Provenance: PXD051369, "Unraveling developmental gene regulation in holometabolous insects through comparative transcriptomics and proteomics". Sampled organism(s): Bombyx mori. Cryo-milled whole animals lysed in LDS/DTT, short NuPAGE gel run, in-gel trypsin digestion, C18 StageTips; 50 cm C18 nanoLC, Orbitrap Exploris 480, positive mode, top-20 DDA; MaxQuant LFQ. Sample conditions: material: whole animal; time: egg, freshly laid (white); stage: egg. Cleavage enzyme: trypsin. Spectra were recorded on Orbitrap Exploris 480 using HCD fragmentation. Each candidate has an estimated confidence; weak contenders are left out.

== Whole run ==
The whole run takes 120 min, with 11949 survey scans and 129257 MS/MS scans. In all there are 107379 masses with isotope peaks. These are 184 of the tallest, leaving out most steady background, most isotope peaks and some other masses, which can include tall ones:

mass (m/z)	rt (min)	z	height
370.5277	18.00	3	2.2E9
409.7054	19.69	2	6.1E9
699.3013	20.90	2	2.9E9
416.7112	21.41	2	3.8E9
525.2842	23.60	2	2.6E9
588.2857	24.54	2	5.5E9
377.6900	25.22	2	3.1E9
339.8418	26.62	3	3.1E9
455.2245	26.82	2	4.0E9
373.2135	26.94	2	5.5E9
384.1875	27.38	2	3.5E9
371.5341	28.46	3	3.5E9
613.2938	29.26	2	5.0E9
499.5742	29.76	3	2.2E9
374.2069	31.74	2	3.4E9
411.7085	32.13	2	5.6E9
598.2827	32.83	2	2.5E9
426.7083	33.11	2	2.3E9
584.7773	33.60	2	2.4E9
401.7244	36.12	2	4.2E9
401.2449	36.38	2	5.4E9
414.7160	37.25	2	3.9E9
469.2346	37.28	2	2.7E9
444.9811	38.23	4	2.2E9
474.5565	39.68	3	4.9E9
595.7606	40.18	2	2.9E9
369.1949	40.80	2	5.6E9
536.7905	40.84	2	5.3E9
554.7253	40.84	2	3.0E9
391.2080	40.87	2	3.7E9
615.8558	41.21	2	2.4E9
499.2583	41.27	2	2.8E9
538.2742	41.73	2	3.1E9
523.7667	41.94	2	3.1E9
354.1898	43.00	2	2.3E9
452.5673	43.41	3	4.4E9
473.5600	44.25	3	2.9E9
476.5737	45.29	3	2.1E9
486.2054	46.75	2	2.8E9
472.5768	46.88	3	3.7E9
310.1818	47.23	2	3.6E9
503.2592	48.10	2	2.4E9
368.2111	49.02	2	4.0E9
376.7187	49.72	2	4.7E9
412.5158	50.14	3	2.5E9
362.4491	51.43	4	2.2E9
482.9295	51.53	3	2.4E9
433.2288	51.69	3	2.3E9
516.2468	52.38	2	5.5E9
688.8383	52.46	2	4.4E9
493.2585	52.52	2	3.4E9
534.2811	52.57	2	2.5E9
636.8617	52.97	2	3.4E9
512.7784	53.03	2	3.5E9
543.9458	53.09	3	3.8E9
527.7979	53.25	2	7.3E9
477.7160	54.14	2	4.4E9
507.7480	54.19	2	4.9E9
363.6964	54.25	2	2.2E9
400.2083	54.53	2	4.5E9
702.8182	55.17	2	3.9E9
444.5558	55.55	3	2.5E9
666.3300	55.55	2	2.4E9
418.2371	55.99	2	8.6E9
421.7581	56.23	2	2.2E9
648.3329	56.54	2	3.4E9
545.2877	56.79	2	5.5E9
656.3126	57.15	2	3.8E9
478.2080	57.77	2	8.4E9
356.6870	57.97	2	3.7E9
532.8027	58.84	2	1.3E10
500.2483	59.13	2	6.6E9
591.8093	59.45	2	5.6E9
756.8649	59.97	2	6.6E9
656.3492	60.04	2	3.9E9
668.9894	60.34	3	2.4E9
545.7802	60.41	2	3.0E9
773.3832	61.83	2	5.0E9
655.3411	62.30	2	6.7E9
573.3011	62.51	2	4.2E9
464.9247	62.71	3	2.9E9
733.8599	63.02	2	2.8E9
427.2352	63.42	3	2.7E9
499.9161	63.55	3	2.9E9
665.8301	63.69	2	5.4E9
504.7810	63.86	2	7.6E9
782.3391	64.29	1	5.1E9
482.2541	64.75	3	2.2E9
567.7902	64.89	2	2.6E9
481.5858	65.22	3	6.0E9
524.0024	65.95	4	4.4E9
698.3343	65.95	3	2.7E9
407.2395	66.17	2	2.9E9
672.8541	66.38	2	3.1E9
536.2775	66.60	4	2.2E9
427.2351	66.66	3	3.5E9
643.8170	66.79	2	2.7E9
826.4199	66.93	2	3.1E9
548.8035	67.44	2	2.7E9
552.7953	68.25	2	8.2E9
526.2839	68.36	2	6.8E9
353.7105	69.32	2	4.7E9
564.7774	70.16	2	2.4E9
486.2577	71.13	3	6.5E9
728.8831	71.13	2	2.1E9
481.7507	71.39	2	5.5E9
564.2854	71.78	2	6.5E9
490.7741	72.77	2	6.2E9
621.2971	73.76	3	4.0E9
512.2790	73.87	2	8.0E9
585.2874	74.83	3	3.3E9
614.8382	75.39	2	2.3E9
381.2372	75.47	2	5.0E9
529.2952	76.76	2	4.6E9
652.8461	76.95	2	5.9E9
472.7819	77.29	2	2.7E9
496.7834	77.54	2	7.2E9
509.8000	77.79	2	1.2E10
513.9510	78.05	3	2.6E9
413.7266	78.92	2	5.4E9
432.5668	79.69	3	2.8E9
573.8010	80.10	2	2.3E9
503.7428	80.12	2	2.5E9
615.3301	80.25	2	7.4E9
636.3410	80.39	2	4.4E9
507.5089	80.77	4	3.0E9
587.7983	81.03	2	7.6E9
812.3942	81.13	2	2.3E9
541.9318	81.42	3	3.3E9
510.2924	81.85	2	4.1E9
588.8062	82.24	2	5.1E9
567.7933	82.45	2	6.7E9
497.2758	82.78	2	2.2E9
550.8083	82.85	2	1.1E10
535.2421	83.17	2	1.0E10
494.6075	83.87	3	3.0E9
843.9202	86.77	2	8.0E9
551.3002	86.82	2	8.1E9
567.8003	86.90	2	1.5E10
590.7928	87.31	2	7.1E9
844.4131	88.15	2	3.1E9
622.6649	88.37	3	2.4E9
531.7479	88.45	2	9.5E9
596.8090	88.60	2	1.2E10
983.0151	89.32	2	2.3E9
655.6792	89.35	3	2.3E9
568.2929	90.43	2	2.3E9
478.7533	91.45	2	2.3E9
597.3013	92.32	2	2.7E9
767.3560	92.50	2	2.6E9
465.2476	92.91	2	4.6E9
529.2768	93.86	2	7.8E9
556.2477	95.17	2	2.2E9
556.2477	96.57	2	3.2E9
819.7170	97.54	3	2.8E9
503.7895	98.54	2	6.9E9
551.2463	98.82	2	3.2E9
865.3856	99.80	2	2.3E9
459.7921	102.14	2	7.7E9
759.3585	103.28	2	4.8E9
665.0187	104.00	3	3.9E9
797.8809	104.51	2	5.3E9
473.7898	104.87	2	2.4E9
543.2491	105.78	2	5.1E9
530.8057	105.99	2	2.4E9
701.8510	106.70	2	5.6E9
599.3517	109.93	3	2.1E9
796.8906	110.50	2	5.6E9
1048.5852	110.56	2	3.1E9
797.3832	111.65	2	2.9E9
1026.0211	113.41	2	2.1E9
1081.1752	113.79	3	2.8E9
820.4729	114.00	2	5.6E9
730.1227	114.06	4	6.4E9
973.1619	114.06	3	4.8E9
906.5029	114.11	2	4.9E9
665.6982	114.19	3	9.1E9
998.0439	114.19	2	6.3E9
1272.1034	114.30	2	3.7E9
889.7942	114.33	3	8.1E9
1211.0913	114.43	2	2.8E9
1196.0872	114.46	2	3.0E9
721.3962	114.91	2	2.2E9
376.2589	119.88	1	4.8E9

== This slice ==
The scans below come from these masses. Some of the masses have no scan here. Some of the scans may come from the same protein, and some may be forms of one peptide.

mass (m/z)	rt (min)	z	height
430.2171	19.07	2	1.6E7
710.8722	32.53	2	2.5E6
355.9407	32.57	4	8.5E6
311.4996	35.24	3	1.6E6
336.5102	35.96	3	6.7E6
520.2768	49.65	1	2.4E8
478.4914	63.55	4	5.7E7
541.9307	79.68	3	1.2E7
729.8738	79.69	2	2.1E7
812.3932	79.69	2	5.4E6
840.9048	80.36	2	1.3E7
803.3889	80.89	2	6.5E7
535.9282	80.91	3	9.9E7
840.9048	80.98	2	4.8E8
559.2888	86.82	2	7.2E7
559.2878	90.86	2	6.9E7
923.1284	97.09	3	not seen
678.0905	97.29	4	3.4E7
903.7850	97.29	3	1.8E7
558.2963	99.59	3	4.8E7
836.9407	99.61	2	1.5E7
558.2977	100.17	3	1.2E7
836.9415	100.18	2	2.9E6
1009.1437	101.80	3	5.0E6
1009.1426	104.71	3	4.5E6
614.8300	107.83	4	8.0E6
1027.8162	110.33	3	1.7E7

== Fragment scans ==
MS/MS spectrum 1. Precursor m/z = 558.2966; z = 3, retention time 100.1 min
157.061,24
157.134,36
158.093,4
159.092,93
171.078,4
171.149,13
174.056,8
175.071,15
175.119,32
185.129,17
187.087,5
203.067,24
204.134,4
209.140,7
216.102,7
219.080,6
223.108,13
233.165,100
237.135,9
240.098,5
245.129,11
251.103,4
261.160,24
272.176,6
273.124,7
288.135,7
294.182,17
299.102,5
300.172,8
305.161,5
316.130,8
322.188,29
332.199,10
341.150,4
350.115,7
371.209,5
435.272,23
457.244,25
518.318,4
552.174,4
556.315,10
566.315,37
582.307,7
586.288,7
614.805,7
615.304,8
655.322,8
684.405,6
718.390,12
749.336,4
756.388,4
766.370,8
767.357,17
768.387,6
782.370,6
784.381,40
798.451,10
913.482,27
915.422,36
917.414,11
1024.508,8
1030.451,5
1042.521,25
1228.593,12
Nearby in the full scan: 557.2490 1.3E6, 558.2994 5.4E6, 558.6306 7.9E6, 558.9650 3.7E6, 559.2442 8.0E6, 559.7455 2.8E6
Match: FIALWEN(deam)NKVYFK
Confidence: 95%
Peak labels: imm W 159.092, a2 233.165, b2 261.160, y2 294.182, b3 332.199, internal ALW 371.209, y3 457.244, y4 556.315, y9(2+) 614.805, y9(2+) iso1 615.304, y5 684.405, y6 798.451, y7 913.482, y8-H2O 1024.508, y8 1042.521, y9 1228.593

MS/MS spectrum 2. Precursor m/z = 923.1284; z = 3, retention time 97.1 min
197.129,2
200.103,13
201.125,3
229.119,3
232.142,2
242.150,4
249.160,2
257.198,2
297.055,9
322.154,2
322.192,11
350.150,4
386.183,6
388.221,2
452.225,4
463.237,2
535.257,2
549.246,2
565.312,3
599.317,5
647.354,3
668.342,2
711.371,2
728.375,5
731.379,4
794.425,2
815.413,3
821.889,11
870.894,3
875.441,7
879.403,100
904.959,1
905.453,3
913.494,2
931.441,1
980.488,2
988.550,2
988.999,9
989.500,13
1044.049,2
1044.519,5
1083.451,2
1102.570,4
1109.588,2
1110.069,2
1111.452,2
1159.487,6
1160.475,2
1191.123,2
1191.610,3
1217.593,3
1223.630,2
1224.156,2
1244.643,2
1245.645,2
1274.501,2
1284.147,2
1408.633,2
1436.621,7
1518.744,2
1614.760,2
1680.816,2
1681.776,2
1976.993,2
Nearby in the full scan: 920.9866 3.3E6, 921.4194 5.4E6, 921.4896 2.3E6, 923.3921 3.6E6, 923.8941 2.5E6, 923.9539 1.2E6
Match: AQWYLQPAKYDK(cm)DNLFYIYNR
Confidence: 35%
Other possibilities: anything else 65%
Peak labels: b2 200.103, b3 386.183, y3 452.225, internal WYL 463.237, b4 549.246, y4 565.312, y5 728.375, y6 875.441, y13(2+) 905.453, y15-H2O(2+) 980.488, y15(2+) 989.500, y16-H2O(2+) 1044.519, y8 1102.570, y17(2+) 1110.069, y18(2+) 1191.610, y9 1217.593, y11 1518.744, y12 1681.776

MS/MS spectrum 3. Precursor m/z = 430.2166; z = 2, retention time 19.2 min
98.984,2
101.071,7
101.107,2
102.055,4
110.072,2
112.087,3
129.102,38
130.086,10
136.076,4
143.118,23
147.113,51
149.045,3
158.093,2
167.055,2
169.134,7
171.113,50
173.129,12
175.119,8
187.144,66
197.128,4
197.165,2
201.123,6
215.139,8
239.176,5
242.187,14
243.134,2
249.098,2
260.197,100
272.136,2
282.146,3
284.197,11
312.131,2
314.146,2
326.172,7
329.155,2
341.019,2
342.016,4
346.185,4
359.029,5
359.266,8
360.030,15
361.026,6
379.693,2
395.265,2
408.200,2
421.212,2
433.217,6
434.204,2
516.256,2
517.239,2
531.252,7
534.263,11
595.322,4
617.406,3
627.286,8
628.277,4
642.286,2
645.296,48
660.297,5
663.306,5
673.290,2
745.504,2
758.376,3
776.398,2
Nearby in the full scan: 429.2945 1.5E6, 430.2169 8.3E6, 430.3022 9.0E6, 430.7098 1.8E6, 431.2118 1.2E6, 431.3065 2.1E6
Match: TLE(-h2o)TSGNR
Confidence: 90%
Peak labels: imm R-NH3 112.087, y1-NH3 158.093, y1 175.119, a2 187.144, b2-H2O 197.128, b2 215.139, y2-NH3 272.136, y6-H2O(2+) 314.146, b3 326.172, y3-NH3 329.155, y3 346.185, y7(2+) 379.693, precursor-H2O(2+) 421.212, y4 433.217, y5-H2O 516.256, y5-NH3 517.239, y5 534.263, y6-H2O 627.286, y6 645.296, y7 758.376

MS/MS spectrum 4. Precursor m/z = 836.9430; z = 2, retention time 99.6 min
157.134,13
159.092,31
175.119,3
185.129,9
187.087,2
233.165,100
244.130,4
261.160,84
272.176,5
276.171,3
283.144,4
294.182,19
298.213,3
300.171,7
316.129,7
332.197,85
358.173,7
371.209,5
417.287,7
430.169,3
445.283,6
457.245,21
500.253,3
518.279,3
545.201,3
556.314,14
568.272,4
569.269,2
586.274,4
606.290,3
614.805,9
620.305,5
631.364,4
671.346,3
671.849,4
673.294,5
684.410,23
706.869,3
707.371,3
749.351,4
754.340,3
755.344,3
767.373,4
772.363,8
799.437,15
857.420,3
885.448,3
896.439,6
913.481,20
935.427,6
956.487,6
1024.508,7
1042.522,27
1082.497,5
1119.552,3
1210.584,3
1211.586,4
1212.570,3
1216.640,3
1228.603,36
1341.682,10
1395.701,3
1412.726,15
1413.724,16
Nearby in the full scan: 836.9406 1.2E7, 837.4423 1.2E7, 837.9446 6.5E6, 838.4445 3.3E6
The same neutral mass as scan 1, at another charge. A modification may sit on another residue here, which would move the fragments between the two sites. The peaks in common include scan 1's y2, y3, y4, y5, y7, y8, y9 and y9(2+).
Match: FIALWENN(deam)KVYFK
Confidence: 98%
Peak labels: internal IA-CO 157.134, imm W 159.092, internal IA 185.129, a2 233.165, internal N(deam)K 244.130, b2 261.160, internal LW-CO 272.176, y2-H2O 276.171, y2 294.182, internal IAL 298.213, internal LW 300.171, internal WE 316.129, b3 332.197, internal NN(deam)K 358.173, internal ALW 371.209, a4 417.287, b4 445.283, y3 457.245, internal ALWE 500.253, internal WENN(deam) 545.201, y4 556.314, y9-NH3(2+) 606.290, y9(2+) 614.805, b5 631.364, y10(2+) 671.346, y10(2+) iso1 671.849, y5 684.410, y11(2+) 706.869, y11(2+) iso1 707.371, y6 799.437, b7-NH3 857.420, y7 913.481, y8-H2O 1024.508, y8 1042.522, y9-H2O 1210.584, y9-NH3 1211.586, b10 1216.640, y9 1228.603, y10 1341.682, y11-NH3 1395.701, y11 1412.726, y11 iso1 1413.724

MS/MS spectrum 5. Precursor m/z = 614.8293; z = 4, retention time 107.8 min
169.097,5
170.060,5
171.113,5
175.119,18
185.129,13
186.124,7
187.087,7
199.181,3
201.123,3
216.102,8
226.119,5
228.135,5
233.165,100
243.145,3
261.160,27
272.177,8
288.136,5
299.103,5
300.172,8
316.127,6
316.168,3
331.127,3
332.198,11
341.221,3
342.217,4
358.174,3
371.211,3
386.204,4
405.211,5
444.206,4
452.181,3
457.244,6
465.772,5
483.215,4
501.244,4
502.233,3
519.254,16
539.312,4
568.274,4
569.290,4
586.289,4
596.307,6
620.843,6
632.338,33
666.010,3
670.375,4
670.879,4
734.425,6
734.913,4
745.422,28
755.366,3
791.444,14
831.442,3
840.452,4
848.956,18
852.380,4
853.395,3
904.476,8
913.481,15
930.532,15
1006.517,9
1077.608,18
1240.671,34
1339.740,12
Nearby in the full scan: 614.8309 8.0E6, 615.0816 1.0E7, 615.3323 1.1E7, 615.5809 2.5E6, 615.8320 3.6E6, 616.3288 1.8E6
Match: FIALWENNKVYFK(cm)ILNTER
Confidence: 40%
Other possibilities: FIALWENNK(cm)VYFKILNTER 30%; anything else 30%
The peaks do not settle the modification site.
Peak labels for the leading candidate: y1 175.119, internal IA 185.129, internal LN 228.135, a2 233.165, internal NK 243.145, b2 261.160, internal LW-CO 272.177, internal WE-CO 288.136, internal LW 300.172, internal WE 316.127, b3 332.198, internal ILN 341.221, internal NKV 342.217, internal ALW 371.211, y3 405.211, y4-H2O 501.244, y4 519.254, internal VYFK(cm) 596.307, y5 632.338, y11(2+) 734.913, y6 745.422, y13(2+) 848.956, b14-NH3(2+) 904.476, y14(2+) 913.481, y15(2+) 1006.517

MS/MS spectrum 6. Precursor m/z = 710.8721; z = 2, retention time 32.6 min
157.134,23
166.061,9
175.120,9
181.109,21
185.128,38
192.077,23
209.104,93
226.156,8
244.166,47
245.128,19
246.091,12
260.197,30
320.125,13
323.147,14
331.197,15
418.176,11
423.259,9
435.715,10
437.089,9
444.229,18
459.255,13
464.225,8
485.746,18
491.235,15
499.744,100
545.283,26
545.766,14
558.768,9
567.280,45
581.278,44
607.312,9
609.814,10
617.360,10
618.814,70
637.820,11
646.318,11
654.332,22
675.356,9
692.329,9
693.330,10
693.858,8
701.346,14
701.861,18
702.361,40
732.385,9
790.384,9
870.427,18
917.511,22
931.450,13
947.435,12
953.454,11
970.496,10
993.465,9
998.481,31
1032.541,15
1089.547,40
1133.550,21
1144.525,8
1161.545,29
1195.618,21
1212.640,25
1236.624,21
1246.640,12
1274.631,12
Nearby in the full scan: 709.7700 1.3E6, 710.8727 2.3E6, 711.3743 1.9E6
Match: LAFGDGKDK(cam)TSPK
Confidence: 70%
Other possibilities: anything else 30%
Peak labels: a2 157.134, b2 185.128, y2-H2O 226.156, y2 244.166, internal FGD 320.125, y3 331.197, y8(2+) 459.255, y10(2+) 545.283, y11-H2O(2+) 609.814, y5 617.360, y11(2+) 618.814, b12(2+) 637.820, y12(2+) 654.332, precursor-H2O(2+) 701.861, precursor-NH3(2+) 702.361, y6 732.385, y8 917.511, y9 1032.541, y10 1089.547, y11 1236.624, a12 1246.640, b12 1274.631

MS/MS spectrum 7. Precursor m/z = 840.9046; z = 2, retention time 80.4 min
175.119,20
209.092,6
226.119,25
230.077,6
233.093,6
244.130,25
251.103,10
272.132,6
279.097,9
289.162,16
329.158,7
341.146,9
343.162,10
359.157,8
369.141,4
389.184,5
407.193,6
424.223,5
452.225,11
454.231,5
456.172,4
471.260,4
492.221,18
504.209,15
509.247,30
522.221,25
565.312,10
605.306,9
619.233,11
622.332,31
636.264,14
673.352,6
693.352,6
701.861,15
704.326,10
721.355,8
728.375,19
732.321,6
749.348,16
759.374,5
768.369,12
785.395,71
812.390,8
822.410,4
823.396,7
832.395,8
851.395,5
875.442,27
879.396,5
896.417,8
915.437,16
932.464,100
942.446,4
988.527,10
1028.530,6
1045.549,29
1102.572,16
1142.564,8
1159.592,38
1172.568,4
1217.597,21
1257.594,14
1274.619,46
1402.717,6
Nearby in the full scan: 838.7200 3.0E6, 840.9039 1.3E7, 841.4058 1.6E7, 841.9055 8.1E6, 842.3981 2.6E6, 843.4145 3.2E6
Match: unknown

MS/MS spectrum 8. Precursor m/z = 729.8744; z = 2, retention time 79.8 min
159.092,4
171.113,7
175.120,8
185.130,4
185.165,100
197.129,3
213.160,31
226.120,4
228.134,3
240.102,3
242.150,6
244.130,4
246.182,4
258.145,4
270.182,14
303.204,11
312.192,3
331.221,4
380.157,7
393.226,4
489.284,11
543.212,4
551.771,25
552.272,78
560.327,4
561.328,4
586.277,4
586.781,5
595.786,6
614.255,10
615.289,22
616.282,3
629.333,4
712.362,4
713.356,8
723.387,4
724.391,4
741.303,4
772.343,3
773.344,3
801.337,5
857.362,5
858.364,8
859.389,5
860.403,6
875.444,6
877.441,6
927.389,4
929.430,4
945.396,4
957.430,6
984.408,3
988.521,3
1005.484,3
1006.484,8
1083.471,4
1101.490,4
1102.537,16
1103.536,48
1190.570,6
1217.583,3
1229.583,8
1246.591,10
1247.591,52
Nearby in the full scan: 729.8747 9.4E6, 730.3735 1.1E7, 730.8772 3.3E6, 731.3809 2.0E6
Match: VIGSPEH(ox)YAWGVK
Confidence: 70%
Other possibilities: anything else 30%
Peak labels: imm W 159.092, internal IG 171.113, a2 185.165, b2 213.160, y2 246.182, internal IGS 258.145, b3 270.182, y3 303.204, internal PEH(ox) 380.157, y4 489.284, y9(2+) 551.771, y10-H2O(2+) 586.277, y10-H2O(2+) iso1 586.781, internal PEH(ox)YA 614.255, y11-NH3(2+) 615.289, y6 723.387, y8 1005.484, y9 1102.537, y11 1246.591

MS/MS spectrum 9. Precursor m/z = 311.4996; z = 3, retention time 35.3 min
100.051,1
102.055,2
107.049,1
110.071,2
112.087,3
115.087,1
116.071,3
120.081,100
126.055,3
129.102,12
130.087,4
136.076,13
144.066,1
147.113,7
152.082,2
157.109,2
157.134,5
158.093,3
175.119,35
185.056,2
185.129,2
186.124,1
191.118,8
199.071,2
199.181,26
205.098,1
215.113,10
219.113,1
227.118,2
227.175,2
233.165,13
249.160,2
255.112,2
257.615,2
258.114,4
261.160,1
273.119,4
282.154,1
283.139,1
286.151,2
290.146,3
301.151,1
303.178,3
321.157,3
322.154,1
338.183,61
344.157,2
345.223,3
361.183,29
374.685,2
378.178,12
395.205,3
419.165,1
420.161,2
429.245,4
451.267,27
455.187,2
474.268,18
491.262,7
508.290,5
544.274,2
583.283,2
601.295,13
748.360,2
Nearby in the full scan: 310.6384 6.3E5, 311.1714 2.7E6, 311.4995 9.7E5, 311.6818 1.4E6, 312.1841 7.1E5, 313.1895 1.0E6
Match: LAFGDGKD(-h2o)K
Confidence: 50%
Other possibilities: LAFGD(-h2o)GKDK 25%; anything else 25%
The peaks do not settle the modification site.
Peak labels for the leading candidate: imm F 120.081, y1-H2O 129.102, y1-NH3 130.087, y1 147.113, a2 157.134, b2 185.129, internal GKD(-h2o) 283.139, y6(2+) 301.151, y7(2+) 374.685, y4 429.245, y5 544.274, y6-H2O 583.283, y6 601.295, y7 748.360

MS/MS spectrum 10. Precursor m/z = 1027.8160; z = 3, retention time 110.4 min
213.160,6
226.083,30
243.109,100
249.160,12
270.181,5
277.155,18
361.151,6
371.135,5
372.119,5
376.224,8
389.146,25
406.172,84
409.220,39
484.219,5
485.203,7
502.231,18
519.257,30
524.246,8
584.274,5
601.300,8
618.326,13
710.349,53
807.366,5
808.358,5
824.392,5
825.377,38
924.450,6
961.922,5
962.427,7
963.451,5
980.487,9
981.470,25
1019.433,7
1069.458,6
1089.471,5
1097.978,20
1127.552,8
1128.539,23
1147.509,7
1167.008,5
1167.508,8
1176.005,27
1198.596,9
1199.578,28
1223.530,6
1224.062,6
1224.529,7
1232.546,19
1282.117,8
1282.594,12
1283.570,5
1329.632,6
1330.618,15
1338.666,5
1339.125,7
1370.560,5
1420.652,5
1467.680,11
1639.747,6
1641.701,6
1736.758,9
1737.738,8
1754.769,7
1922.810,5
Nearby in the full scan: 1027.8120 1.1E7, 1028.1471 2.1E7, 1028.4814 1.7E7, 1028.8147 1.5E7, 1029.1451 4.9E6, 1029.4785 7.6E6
Match: NQYLVLGVGTNPNGDH(cam)M(ox)AFGVNSVDSFR
Confidence: 25%
Other possibilities: NQYLVLGVGTNPNGD(cam)H(ox)MAFGVNSVDSFR 5%; anything else 70%
The peaks do not settle the modification site.
Peak labels for the leading candidate: internal LV 213.160, b2-NH3 226.083, b2 243.109, internal YL-CO 249.160, internal VLG 270.181, internal YL 277.155, internal YLV 376.224, b3-NH3 389.146, b3 406.172, y3 409.220, b4-NH3 502.231, b4 519.257, y4 524.246, b5-NH3 601.300, b5 618.326, y6 710.349, y7-NH3 807.366, y7 824.392, y17(2+) 961.922, y17(2+) iso1 962.427, y9-NH3 963.451, y9 980.487, y19(2+) 1069.458, y20-NH3(2+) 1089.471, y20(2+) 1097.978, y10 1127.552, y21(2+) 1147.509, y22-H2O(2+) 1167.008, y22-NH3(2+) 1167.508, y22(2+) 1176.005, y11 1198.596, y23-NH3(2+) 1224.062, y23(2+) 1232.546, y24(2+) 1282.117, y25-H2O(2+) 1329.632, y25(2+) 1338.666, y17 1922.810

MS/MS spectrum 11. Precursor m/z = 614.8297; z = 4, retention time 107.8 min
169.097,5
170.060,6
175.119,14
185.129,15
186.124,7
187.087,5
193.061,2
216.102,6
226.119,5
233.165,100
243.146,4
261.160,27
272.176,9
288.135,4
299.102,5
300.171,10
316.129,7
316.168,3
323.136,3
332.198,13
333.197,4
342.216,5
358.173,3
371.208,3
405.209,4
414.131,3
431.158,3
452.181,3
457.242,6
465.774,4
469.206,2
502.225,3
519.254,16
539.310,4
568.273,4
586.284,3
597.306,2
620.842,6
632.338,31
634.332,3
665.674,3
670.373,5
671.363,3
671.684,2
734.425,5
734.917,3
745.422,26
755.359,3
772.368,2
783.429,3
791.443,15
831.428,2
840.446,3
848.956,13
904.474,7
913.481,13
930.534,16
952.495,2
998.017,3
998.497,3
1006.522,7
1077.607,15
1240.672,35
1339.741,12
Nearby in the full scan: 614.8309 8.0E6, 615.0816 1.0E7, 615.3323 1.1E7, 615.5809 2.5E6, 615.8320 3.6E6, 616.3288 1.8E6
Match: FIALWENNKVYFK(cm)ILNTER
Confidence: 40%
Other possibilities: FIALWENNK(cm)VYFKILNTER 30%; anything else 30%
The peaks do not settle the modification site.
Peak labels for the leading candidate: y1 175.119, internal IA 185.129, a2 233.165, b2-H2O 243.146, b2 261.160, internal LW-CO 272.176, internal WE-CO 288.135, internal LW 300.171, internal WE 316.129, b3 332.198, internal NKV 342.216, internal ALW 371.208, y3 405.209, y4-NH3 502.225, y4 519.254, y5 632.338, y11(2+) 734.917, y6 745.422, y12-NH3(2+) 783.429, y13-NH3(2+) 840.446, y13(2+) 848.956, b14-NH3(2+) 904.474, y14(2+) 913.481, y15-NH3(2+) 998.017, y15(2+) 1006.522

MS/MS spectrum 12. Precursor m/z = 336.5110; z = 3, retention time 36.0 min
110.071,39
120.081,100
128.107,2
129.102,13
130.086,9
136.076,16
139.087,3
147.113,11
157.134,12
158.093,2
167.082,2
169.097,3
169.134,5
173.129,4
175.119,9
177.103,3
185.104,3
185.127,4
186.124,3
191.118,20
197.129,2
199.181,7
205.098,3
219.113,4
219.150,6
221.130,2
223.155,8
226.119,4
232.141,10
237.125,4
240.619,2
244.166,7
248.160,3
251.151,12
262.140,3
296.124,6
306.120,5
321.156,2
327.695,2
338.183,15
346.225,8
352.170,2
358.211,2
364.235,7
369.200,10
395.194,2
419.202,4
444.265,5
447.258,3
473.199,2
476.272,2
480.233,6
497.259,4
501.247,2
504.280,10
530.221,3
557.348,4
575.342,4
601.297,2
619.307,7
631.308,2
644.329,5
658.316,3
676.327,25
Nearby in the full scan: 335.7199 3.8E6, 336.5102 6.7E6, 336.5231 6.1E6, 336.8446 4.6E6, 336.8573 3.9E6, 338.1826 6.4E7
Match: LAFGDGK(cam)DK
Confidence: 75%
Other possibilities: anything else 25%
Peak labels: imm F 120.081, y1-H2O 129.102, y1-NH3 130.086, y1 147.113, a2 157.134, b2 185.127, y2 262.140, y3 447.258, internal DGK(cam)D 473.199, y4 504.280, y5-H2O 601.297, y5 619.307, y6-H2O 658.316, y6 676.327

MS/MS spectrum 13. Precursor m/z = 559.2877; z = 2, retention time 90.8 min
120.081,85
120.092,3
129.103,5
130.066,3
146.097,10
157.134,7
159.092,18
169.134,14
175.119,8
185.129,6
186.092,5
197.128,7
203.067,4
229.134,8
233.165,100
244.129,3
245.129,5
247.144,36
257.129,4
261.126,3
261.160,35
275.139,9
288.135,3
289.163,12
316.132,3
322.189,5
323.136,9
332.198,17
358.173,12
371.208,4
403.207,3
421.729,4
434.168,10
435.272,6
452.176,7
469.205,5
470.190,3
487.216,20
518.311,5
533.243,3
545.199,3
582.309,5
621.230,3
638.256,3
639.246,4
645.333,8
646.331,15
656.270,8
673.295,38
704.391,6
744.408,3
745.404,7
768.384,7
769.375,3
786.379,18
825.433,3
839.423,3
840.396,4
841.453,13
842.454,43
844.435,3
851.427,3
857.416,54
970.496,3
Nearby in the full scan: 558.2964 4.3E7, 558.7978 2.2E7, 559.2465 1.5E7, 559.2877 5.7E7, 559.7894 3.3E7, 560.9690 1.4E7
Relative to scan 1, this peptide measures about 555.31 Da lighter. Recurring here: scan 1's b2 and b3. Shifted by that mass: scan 1's y7 to 358.173 (y3 here), y8 to 487.216 (y4 here), y9 to 673.295 (y5 here).
Match: FIALWENN(-nh3)K
Confidence: 75%
Other possibilities: anything else 25%
Peak labels: imm F 120.081, y1-H2O 129.103, internal IA-CO 157.134, imm W 159.092, internal IA 185.129, a2 233.165, y2 244.129, b2 261.160, internal WE-CO 288.135, internal WE 316.132, b3 332.198, y3 358.173, internal ALW 371.208, y4-H2O 469.205, y4-NH3 470.190, y4 487.216, y5-NH3 656.270, y5 673.295, y6 786.379, y7-NH3 840.396, y7 857.416, y8 970.496

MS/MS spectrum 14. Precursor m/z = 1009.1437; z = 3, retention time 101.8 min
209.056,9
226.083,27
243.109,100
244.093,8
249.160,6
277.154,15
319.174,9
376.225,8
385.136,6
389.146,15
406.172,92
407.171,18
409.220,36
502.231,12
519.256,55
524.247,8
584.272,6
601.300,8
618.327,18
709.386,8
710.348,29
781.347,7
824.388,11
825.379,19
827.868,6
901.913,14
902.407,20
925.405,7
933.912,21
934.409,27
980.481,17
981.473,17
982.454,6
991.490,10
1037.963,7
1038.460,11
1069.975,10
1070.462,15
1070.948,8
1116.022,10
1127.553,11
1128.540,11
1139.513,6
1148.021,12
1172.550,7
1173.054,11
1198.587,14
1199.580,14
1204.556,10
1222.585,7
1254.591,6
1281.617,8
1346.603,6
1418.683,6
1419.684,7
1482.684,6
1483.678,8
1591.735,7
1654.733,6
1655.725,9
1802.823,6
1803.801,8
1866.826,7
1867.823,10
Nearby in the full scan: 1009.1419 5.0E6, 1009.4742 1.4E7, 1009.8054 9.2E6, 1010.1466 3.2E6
Match: NQYLVLGVGTNPNGDHM(ox)AFGVN(deam)SVDSFR
Confidence: 50%
Other possibilities: NQYLVLGVGTNPN(deam)GDHM(ox)AFGVNSVDSFR 45%
The peaks do not settle the modification site.
Peak labels for the leading candidate: b2-NH3 226.083, b2 243.109, internal YL-CO 249.160, internal YL 277.154, internal YLV 376.225, b3-NH3 389.146, b3 406.172, y3 409.220, b4-NH3 502.231, b4 519.256, y4 524.247, b5-NH3 601.300, b5 618.327, y6 710.348, y7 825.379, y17-CH4SO(2+) 901.913, y17-CH4SO(2+) iso1 902.407, y17-NH3(2+) 925.405, y17(2+) 933.912, y17(2+) iso1 934.409, y9 981.473, y20-CH4SO(2+) 1037.963, y20-CH4SO(2+) iso1 1038.460, y20(2+) 1069.975, y22-CH4SO(2+) 1116.022, y10 1128.540, y22-NH3(2+) 1139.513, y22(2+) 1148.021, y23-CH4SO(2+) 1172.550, y23-CH4SO(2+) iso1 1173.054, y11 1199.580, y23(2+) 1204.556, y12 1346.603, y13 1483.678, y15 1655.725, y17-CH4SO 1802.823, y17 1866.826, y17 iso1 1867.823

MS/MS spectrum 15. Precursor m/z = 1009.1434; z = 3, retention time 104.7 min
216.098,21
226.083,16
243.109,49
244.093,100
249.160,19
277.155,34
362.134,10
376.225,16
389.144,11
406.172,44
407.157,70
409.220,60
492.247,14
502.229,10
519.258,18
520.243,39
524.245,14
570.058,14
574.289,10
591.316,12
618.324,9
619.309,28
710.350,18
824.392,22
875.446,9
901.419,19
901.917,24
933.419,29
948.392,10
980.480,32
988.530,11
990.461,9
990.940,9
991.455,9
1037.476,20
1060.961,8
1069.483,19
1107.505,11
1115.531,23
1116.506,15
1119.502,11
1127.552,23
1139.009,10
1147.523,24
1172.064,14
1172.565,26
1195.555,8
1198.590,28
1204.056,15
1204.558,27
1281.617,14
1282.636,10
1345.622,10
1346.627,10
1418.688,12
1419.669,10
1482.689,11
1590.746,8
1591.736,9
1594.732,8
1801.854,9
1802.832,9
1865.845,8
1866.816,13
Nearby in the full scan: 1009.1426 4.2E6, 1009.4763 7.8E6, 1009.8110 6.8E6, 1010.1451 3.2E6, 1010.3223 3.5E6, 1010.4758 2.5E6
Match: NQYLVLGVGTN(deam)PNGDHM(ox)AFGVNSVDSFR
Confidence: 30%
Other possibilities: N(deam)QYLVLGVGTNPNGDHM(ox)AFGVNSVDSFR 25%; NQYLVLGVGTNPNGDHM(ox)AFGVNSVDSFR selected as M+1 15%; NQYLVLGVGTNPN(deam)GDHM(ox)AFGVNSVDSFR 10%; anything else 20%
Peak labels for the leading candidate: b2-NH3 226.083, b2 243.109, internal YLV 376.225, b3-NH3 389.144, b3 406.172, y3 409.220, b4-NH3 502.229, b4 519.258, y4 524.245, b5 618.324, y6 710.350, y7 824.392, y17-CH4SO(2+) 901.419, y17-CH4SO(2+) iso1 901.917, y17(2+) 933.419, y9 980.480, y18(2+) 990.940, y20-H2O(2+) 1060.961, y21(2+) 1119.502, y10 1127.552, y22-H2O(2+) 1139.009, y23-H2O(2+) 1195.555, y11 1198.590, y23(2+) 1204.558, y12 1345.622, y12 iso1 1346.627, y13-CH4SO 1418.688, y13 1482.689, y17 1865.845

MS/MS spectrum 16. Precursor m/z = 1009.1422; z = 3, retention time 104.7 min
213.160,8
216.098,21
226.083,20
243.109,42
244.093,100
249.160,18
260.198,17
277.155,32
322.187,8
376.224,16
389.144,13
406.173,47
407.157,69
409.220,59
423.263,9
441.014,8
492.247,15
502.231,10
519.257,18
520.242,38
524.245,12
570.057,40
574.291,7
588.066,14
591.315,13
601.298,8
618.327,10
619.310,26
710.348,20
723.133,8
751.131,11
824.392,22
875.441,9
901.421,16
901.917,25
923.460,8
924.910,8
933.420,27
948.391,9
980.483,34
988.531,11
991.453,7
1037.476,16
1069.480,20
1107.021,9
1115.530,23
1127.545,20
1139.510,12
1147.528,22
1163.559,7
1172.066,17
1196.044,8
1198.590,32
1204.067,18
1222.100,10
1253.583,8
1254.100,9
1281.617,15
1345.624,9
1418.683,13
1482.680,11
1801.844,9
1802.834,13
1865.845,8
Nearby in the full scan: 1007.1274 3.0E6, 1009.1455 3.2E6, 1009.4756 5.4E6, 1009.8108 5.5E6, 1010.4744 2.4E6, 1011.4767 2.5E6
Match: N(deam)QYLVLGVGTNPNGDHM(ox)AFGVNSVDSFR
Confidence: 60%
Other possibilities: NQYLVLGVGTNPNGDHM(ox)AFGVNSVDSFR selected as M+1 15%; NQ(deam)YLVLGVGTNPNGDHM(ox)AFGVNSVDSFR 5%; anything else 20%
Peak labels for the leading candidate: internal LV 213.160, a2 216.098, b2-H2O 226.083, b2 244.093, internal YL-CO 249.160, internal YL 277.155, y2 322.187, internal YLV 376.224, b3-H2O 389.144, b3 407.157, y3 409.220, a4 492.247, b4-H2O 502.231, b4 520.242, y4 524.245, a5 591.315, b5-H2O 601.298, b5 619.310, y6 710.348, y7 824.392, y17-CH4SO(2+) 901.421, y17-CH4SO(2+) iso1 901.917, y8 923.460, y17-NH3(2+) 924.910, y17(2+) 933.420, y9 980.483, y20-CH4SO(2+) 1037.476, y20(2+) 1069.480, y10 1127.545, y22(2+) 1147.528, y23-CH4SO(2+) 1172.066, y11 1198.590, y23(2+) 1204.067, y24(2+) 1253.583, y12-CH4SO 1281.617, y12 1345.624, y13-CH4SO 1418.683, y13 1482.680, y17 1865.845

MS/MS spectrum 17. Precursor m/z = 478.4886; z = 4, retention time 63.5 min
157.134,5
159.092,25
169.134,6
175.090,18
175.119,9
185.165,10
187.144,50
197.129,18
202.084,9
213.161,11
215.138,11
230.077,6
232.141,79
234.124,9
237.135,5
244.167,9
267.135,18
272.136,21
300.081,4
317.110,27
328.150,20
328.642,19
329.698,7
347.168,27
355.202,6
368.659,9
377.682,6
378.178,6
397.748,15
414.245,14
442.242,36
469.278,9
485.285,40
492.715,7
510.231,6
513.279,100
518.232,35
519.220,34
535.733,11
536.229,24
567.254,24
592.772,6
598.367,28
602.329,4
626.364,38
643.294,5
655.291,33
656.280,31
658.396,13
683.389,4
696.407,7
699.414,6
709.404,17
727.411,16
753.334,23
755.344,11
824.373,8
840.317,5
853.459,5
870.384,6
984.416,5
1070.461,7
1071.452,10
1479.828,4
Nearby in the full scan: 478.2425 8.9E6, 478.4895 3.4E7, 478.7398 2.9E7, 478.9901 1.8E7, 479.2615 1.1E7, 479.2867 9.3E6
Match: RDGLALTLSNDVHGN(deam)DGR
Confidence: 80%
Other possibilities: RDGLALTLSN(deam)DVHGNDGR 5%
The peaks do not settle the modification site.
Peak labels for the leading candidate: y1 175.119, internal LT-CO 187.144, internal LT-H2O 197.129, internal SN 202.084, internal LT 215.138, internal ND 230.077, y2 232.141, internal VH 237.135, b2 272.136, internal SND 317.110, y6(2+) 328.642, y3 347.168, b7-H2O(2+) 355.202, y7(2+) 378.178, a4 414.245, b4 442.242, a5 485.285, y9(2+) 492.715, b5 513.279, y5 519.220, y10(2+) 536.229, y11(2+) 592.772, a6 598.367, b6 626.364, y12(2+) 643.294, y6 656.280, a7 699.414, b7-H2O 709.404, b7 727.411, y7 755.344, y9 984.416, y10 1071.452

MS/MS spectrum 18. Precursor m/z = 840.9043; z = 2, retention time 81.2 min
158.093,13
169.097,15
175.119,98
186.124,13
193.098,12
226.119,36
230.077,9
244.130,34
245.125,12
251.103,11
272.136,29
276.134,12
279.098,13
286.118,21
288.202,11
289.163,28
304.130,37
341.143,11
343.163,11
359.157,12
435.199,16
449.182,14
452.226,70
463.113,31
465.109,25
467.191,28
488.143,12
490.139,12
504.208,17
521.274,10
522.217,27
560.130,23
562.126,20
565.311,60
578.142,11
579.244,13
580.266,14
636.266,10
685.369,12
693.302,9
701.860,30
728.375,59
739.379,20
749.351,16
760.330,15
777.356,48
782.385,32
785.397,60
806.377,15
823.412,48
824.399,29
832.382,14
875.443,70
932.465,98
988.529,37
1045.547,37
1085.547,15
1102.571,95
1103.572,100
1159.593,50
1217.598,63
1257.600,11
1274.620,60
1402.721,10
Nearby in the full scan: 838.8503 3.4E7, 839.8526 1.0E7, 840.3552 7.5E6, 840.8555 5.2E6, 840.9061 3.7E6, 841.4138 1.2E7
Match: YDK(cam)DNLFYIYNR
Confidence: 55%
Other possibilities: YDKD(cam)NLFYIYNR 15%; anything else 30%
The peaks do not settle the modification site.
Peak labels for the leading candidate: y1-NH3 158.093, y1 175.119, a2 251.103, y2-NH3 272.136, b2 279.098, y2 289.163, internal DNL 343.163, y3-NH3 435.199, y3 452.226, y4 565.311, b4 579.244, y10(2+) 701.860, y5 728.375, b6 806.377, y6 875.443, y7 988.529, y8-NH3 1085.547, y8 1102.571, y8 iso1 1103.572, y9 1217.598, y10 1402.721

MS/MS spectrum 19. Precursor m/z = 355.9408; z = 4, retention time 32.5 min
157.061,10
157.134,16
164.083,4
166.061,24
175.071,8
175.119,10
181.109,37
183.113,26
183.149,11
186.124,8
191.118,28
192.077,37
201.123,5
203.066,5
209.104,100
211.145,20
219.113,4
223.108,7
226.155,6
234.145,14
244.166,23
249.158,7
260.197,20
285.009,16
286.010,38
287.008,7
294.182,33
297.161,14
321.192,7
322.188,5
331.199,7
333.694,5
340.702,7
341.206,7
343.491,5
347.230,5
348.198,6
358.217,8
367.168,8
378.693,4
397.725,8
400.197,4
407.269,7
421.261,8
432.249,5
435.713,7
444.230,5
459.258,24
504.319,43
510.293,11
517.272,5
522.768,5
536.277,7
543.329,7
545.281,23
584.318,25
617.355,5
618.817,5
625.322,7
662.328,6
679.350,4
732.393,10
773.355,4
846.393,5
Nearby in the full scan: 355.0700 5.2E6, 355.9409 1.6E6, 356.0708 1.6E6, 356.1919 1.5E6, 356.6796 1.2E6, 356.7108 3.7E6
Match: LAFGDGKDK(cam)TSPK
Confidence: 35%
Other possibilities: anything else 65%
Peak labels: a2 157.134, y2-H2O 226.155, y2 244.166, y3 331.199, y4 432.249, y8(2+) 459.258, y10-H2O(2+) 536.277, y10(2+) 545.281, y5 617.355, y11(2+) 618.817, y6 732.393

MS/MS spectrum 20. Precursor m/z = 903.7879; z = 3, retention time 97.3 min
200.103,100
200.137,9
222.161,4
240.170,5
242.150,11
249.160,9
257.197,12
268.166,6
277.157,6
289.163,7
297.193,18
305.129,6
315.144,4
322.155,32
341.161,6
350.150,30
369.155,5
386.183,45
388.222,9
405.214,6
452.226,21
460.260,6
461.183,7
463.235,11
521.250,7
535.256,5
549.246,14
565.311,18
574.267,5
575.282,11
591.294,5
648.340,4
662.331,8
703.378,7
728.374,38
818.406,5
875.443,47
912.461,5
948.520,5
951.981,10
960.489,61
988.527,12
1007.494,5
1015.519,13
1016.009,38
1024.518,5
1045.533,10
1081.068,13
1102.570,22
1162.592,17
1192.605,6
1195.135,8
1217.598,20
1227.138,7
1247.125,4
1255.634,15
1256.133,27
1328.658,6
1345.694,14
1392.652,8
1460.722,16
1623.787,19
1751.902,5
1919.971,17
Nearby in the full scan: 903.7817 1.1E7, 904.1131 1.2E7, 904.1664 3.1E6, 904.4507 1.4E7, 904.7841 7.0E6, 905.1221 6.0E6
Match: AQWYLQPAKYDKDNLFYIYNR
Confidence: 99%
Peak labels: b2 200.103, internal LQ 242.150, internal YL-CO 249.160, internal YL 277.157, y2 289.163, internal PAK 297.193, internal QW 315.144, internal WY-CO 322.155, internal WY 350.150, b3-NH3 369.155, b3 386.183, internal YLQ 405.214, y3 452.226, internal PAKY 460.260, internal WYL 463.235, a4 521.250, b4 549.246, y4 565.311, internal PAKYD 575.282, internal QWYL 591.294, b5 662.331, internal PAKYDK 703.378, y5 728.374, y6 875.443, y15-NH3(2+) 951.981, y15(2+) 960.489, y7 988.527, y16-H2O(2+) 1015.519, y16-NH3(2+) 1016.009, y16(2+) 1024.518, y17(2+) 1081.068, y8 1102.570, y18(2+) 1162.592, y9 1217.598, y19-NH3(2+) 1247.125, y19(2+) 1255.634, y19(2+) iso1 1256.133, y10-NH3 1328.658, y10 1345.694, y11 1460.722, y12 1623.787, y15 1919.971
Further peaks fit a co-eluting peptide: KKPVALLM(ox)HGLLGSADDWLLM(ox)GPSK [z=3] - b2 257.197, y4 388.222, y5 535.256, y6 648.340, y13 1392.652

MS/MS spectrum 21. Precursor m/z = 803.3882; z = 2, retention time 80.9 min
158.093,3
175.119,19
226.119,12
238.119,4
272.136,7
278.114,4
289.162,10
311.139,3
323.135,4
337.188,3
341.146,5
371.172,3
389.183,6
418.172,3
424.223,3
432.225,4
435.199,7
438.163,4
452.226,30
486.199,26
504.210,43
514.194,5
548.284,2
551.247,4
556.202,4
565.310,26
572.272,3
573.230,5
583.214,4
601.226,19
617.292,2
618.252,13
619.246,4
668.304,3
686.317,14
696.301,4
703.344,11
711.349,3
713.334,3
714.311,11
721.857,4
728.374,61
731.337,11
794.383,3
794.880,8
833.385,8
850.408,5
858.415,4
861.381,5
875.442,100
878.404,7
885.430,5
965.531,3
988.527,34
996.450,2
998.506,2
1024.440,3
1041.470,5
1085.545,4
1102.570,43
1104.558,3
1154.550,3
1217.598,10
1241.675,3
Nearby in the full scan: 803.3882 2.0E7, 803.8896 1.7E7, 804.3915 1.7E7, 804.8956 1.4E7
Compared with scan 20, the neutral mass is about 1103.58 Da lighter. Shared peaks include scan 20's y2, y3, y4, y5, y6, y7, y8 and y9.
Match: YD(-h2o)KDNLFYIYNR
Confidence: 90%
Peak labels: y1-NH3 158.093, y1 175.119, internal D(-h2o)K 226.119, y2-NH3 272.136, internal YN 278.114, y2 289.162, internal FY 311.139, internal D(-h2o)KD 341.146, b3-H2O 371.172, b3 389.183, internal LFY 424.223, y3-NH3 435.199, y3 452.226, b4-H2O 486.199, b4 504.210, y4-NH3 548.284, y4 565.310, b5-NH3 601.226, b5 618.252, a6 703.344, y5-NH3 711.349, b6-NH3 714.311, y11(2+) 721.857, y5 728.374, b6 731.337, precursor-H2O(2+) 794.383, precursor-NH3(2+) 794.880, a7 850.408, y6-NH3 858.415, b7-NH3 861.381, y6 875.442, b7 878.404, y7 988.527, b8-NH3 1024.440, b8 1041.470, y8-NH3 1085.545, y8 1102.570, b9 1154.550, y9 1217.598

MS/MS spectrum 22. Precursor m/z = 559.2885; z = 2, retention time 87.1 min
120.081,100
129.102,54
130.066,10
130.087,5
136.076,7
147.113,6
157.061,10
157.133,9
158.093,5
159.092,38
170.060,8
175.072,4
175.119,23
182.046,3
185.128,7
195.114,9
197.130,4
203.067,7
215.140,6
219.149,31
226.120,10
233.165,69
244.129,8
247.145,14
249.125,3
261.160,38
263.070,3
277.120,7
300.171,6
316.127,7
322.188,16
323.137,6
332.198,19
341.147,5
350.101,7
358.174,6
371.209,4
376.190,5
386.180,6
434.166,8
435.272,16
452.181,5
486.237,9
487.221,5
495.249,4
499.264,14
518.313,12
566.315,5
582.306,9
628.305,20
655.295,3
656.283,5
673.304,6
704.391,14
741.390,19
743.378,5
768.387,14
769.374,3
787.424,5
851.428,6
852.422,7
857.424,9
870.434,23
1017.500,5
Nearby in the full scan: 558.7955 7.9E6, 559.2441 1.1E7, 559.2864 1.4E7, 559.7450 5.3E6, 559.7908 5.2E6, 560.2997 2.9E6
Compared with scan 1, this peptide measures about 555.31 Da lighter. Recurring here: scan 1's b2 and b3. Shifted by that mass: scan 1's y7 to 358.174 (y3 here), y8 to 487.221 (y4 here).
Match: FIALWENN(-nh3)K
Confidence: 75%
Other possibilities: anything else 25%
Peak labels: imm F 120.081, y1-H2O 129.102, y1-NH3 130.087, y1 147.113, imm W 159.092, y2-H2O 226.120, a2 233.165, y2 244.129, b2 261.160, b3 332.198, y3-NH3 341.147, y3 358.174, internal ALW 371.209, y4 487.221, y5-H2O 655.295, y5 673.304, y7 857.424

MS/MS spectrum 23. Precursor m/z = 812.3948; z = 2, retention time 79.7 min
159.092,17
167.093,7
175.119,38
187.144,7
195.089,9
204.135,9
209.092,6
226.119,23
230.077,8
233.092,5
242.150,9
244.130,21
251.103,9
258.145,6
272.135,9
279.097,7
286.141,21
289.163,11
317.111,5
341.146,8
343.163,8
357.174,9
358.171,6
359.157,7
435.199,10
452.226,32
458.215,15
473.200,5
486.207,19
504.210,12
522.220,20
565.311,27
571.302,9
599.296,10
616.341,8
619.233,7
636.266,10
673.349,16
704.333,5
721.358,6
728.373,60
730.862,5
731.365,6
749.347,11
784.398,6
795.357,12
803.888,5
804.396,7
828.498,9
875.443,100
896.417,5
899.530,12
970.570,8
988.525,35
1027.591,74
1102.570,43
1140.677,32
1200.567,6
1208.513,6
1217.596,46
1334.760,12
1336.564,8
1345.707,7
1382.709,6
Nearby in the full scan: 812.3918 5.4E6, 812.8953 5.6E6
Against scan 21, this peptide measures about 18.01 Da heavier. Shared peaks include scan 21's y2, y3, y4, y5, y6, y7, y8 and y9. Shifted by that mass, divided by the ion's charge: that scan's b4 to 522.220, b5 to 636.266, b6 to 749.347, b7 to 896.417, y11(2+) to 730.862.
Match: YDKDNLFYIYNR
Confidence: 99%
Peak labels: y1 175.119, internal DN 230.077, internal DK 244.130, a2 251.103, y2-NH3 272.135, b2 279.097, y2 289.163, internal DNL 343.163, internal KDN 358.171, internal DKD 359.157, y3-NH3 435.199, y3 452.226, internal DKDN 473.200, b4-H2O 504.210, b4 522.220, y4 565.311, b5-NH3 619.233, b5 636.266, y10(2+) 673.349, y5 728.373, y11(2+) 730.862, y11(2+) iso1 731.365, b6 749.347, precursor-NH3(2+) 803.888, precursor-NH3(2+) iso1 804.396, y6 875.443, b7 896.417, y7 988.525, y8 1102.570, y9-NH3 1200.567, y9 1217.596

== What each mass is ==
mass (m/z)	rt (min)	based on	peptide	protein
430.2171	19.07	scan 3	TLE(-h2o)TSGNR	a variant or close relative of LP3
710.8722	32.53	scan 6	LAFGDGKDK(cam)TSPK (uncertain)	a variant or close relative of LP3, if the peptide is right
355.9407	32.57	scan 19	LAFGDGKDK(cam)TSPK (only a guess)	a variant or close relative of LP3, if the peptide is right
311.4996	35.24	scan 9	LAFGDGKD(-h2o)K (only a guess)	a variant or close relative of LP3, if the peptide is right
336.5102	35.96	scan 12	LAFGDGK(cam)DK (uncertain)	a variant or close relative of LP3, if the peptide is right
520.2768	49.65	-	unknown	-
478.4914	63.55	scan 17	RDGLALTLSNDVHGN(deam)DGR (site uncertain)	a variant or close relative of LP3
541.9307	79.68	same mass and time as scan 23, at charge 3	YDKDNLFYIYNR	a variant or close relative of LP3
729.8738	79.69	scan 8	VIGSPEH(ox)YAWGVK (uncertain)	a variant or close relative of LP3, if the peptide is right
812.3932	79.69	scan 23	YDKDNLFYIYNR	a variant or close relative of LP3
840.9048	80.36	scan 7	unknown	-
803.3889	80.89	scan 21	YD(-h2o)KDNLFYIYNR	a variant or close relative of LP3
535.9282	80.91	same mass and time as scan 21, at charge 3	YD(-h2o)KDNLFYIYNR	a variant or close relative of LP3
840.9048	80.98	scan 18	YDK(cam)DNLFYIYNR (uncertain)	a variant or close relative of LP3, if the peptide is right
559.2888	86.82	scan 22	FIALWENN(-nh3)K (uncertain)	a variant or close relative of LP3, if the peptide is right
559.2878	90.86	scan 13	FIALWENN(-nh3)K (uncertain)	a variant or close relative of LP3, if the peptide is right
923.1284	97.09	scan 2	AQWYLQPAKYDK(cm)DNLFYIYNR (only a guess)	a variant or close relative of LP3, if the peptide is right
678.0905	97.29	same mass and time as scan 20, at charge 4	AQWYLQPAKYDKDNLFYIYNR	a variant or close relative of LP3
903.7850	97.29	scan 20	AQWYLQPAKYDKDNLFYIYNR	a variant or close relative of LP3
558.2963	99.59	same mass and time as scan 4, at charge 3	FIALWENN(deam)KVYFK	a variant or close relative of LP3
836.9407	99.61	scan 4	FIALWENN(deam)KVYFK	a variant or close relative of LP3
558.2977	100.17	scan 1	FIALWEN(deam)NKVYFK	a variant or close relative of LP3
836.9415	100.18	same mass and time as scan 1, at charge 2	FIALWEN(deam)NKVYFK	a variant or close relative of LP3
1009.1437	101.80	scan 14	NQYLVLGVGTNPNGDHM(ox)AFGVN(deam)SVDSFR (site uncertain)	a variant or close relative of LP3
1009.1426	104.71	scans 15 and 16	N(deam)QYLVLGVGTNPNGDHM(ox)AFGVNSVDSFR (uncertain)	a variant or close relative of LP3, if the peptide is right
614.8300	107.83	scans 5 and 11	FIALWENNKVYFK(cm)ILNTER (only a guess)	a variant or close relative of LP3, if the peptide is right
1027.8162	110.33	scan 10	NQYLVLGVGTNPNGDH(cam)M(ox)AFGVNSVDSFR (only a guess)	a variant or close relative of LP3, if the peptide is right

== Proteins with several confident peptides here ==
- Scans 1, 3, 4, 14, 17, 20, 21 and 23: 6 peptides of Low molecular mass lipoprotein 3 (LP3, Q00802) or of its close relatives. Scans 2, 5, 6, 8, 9, 10, 11, 12, 13, 15, 16, 18, 19 and 22 may belong here too.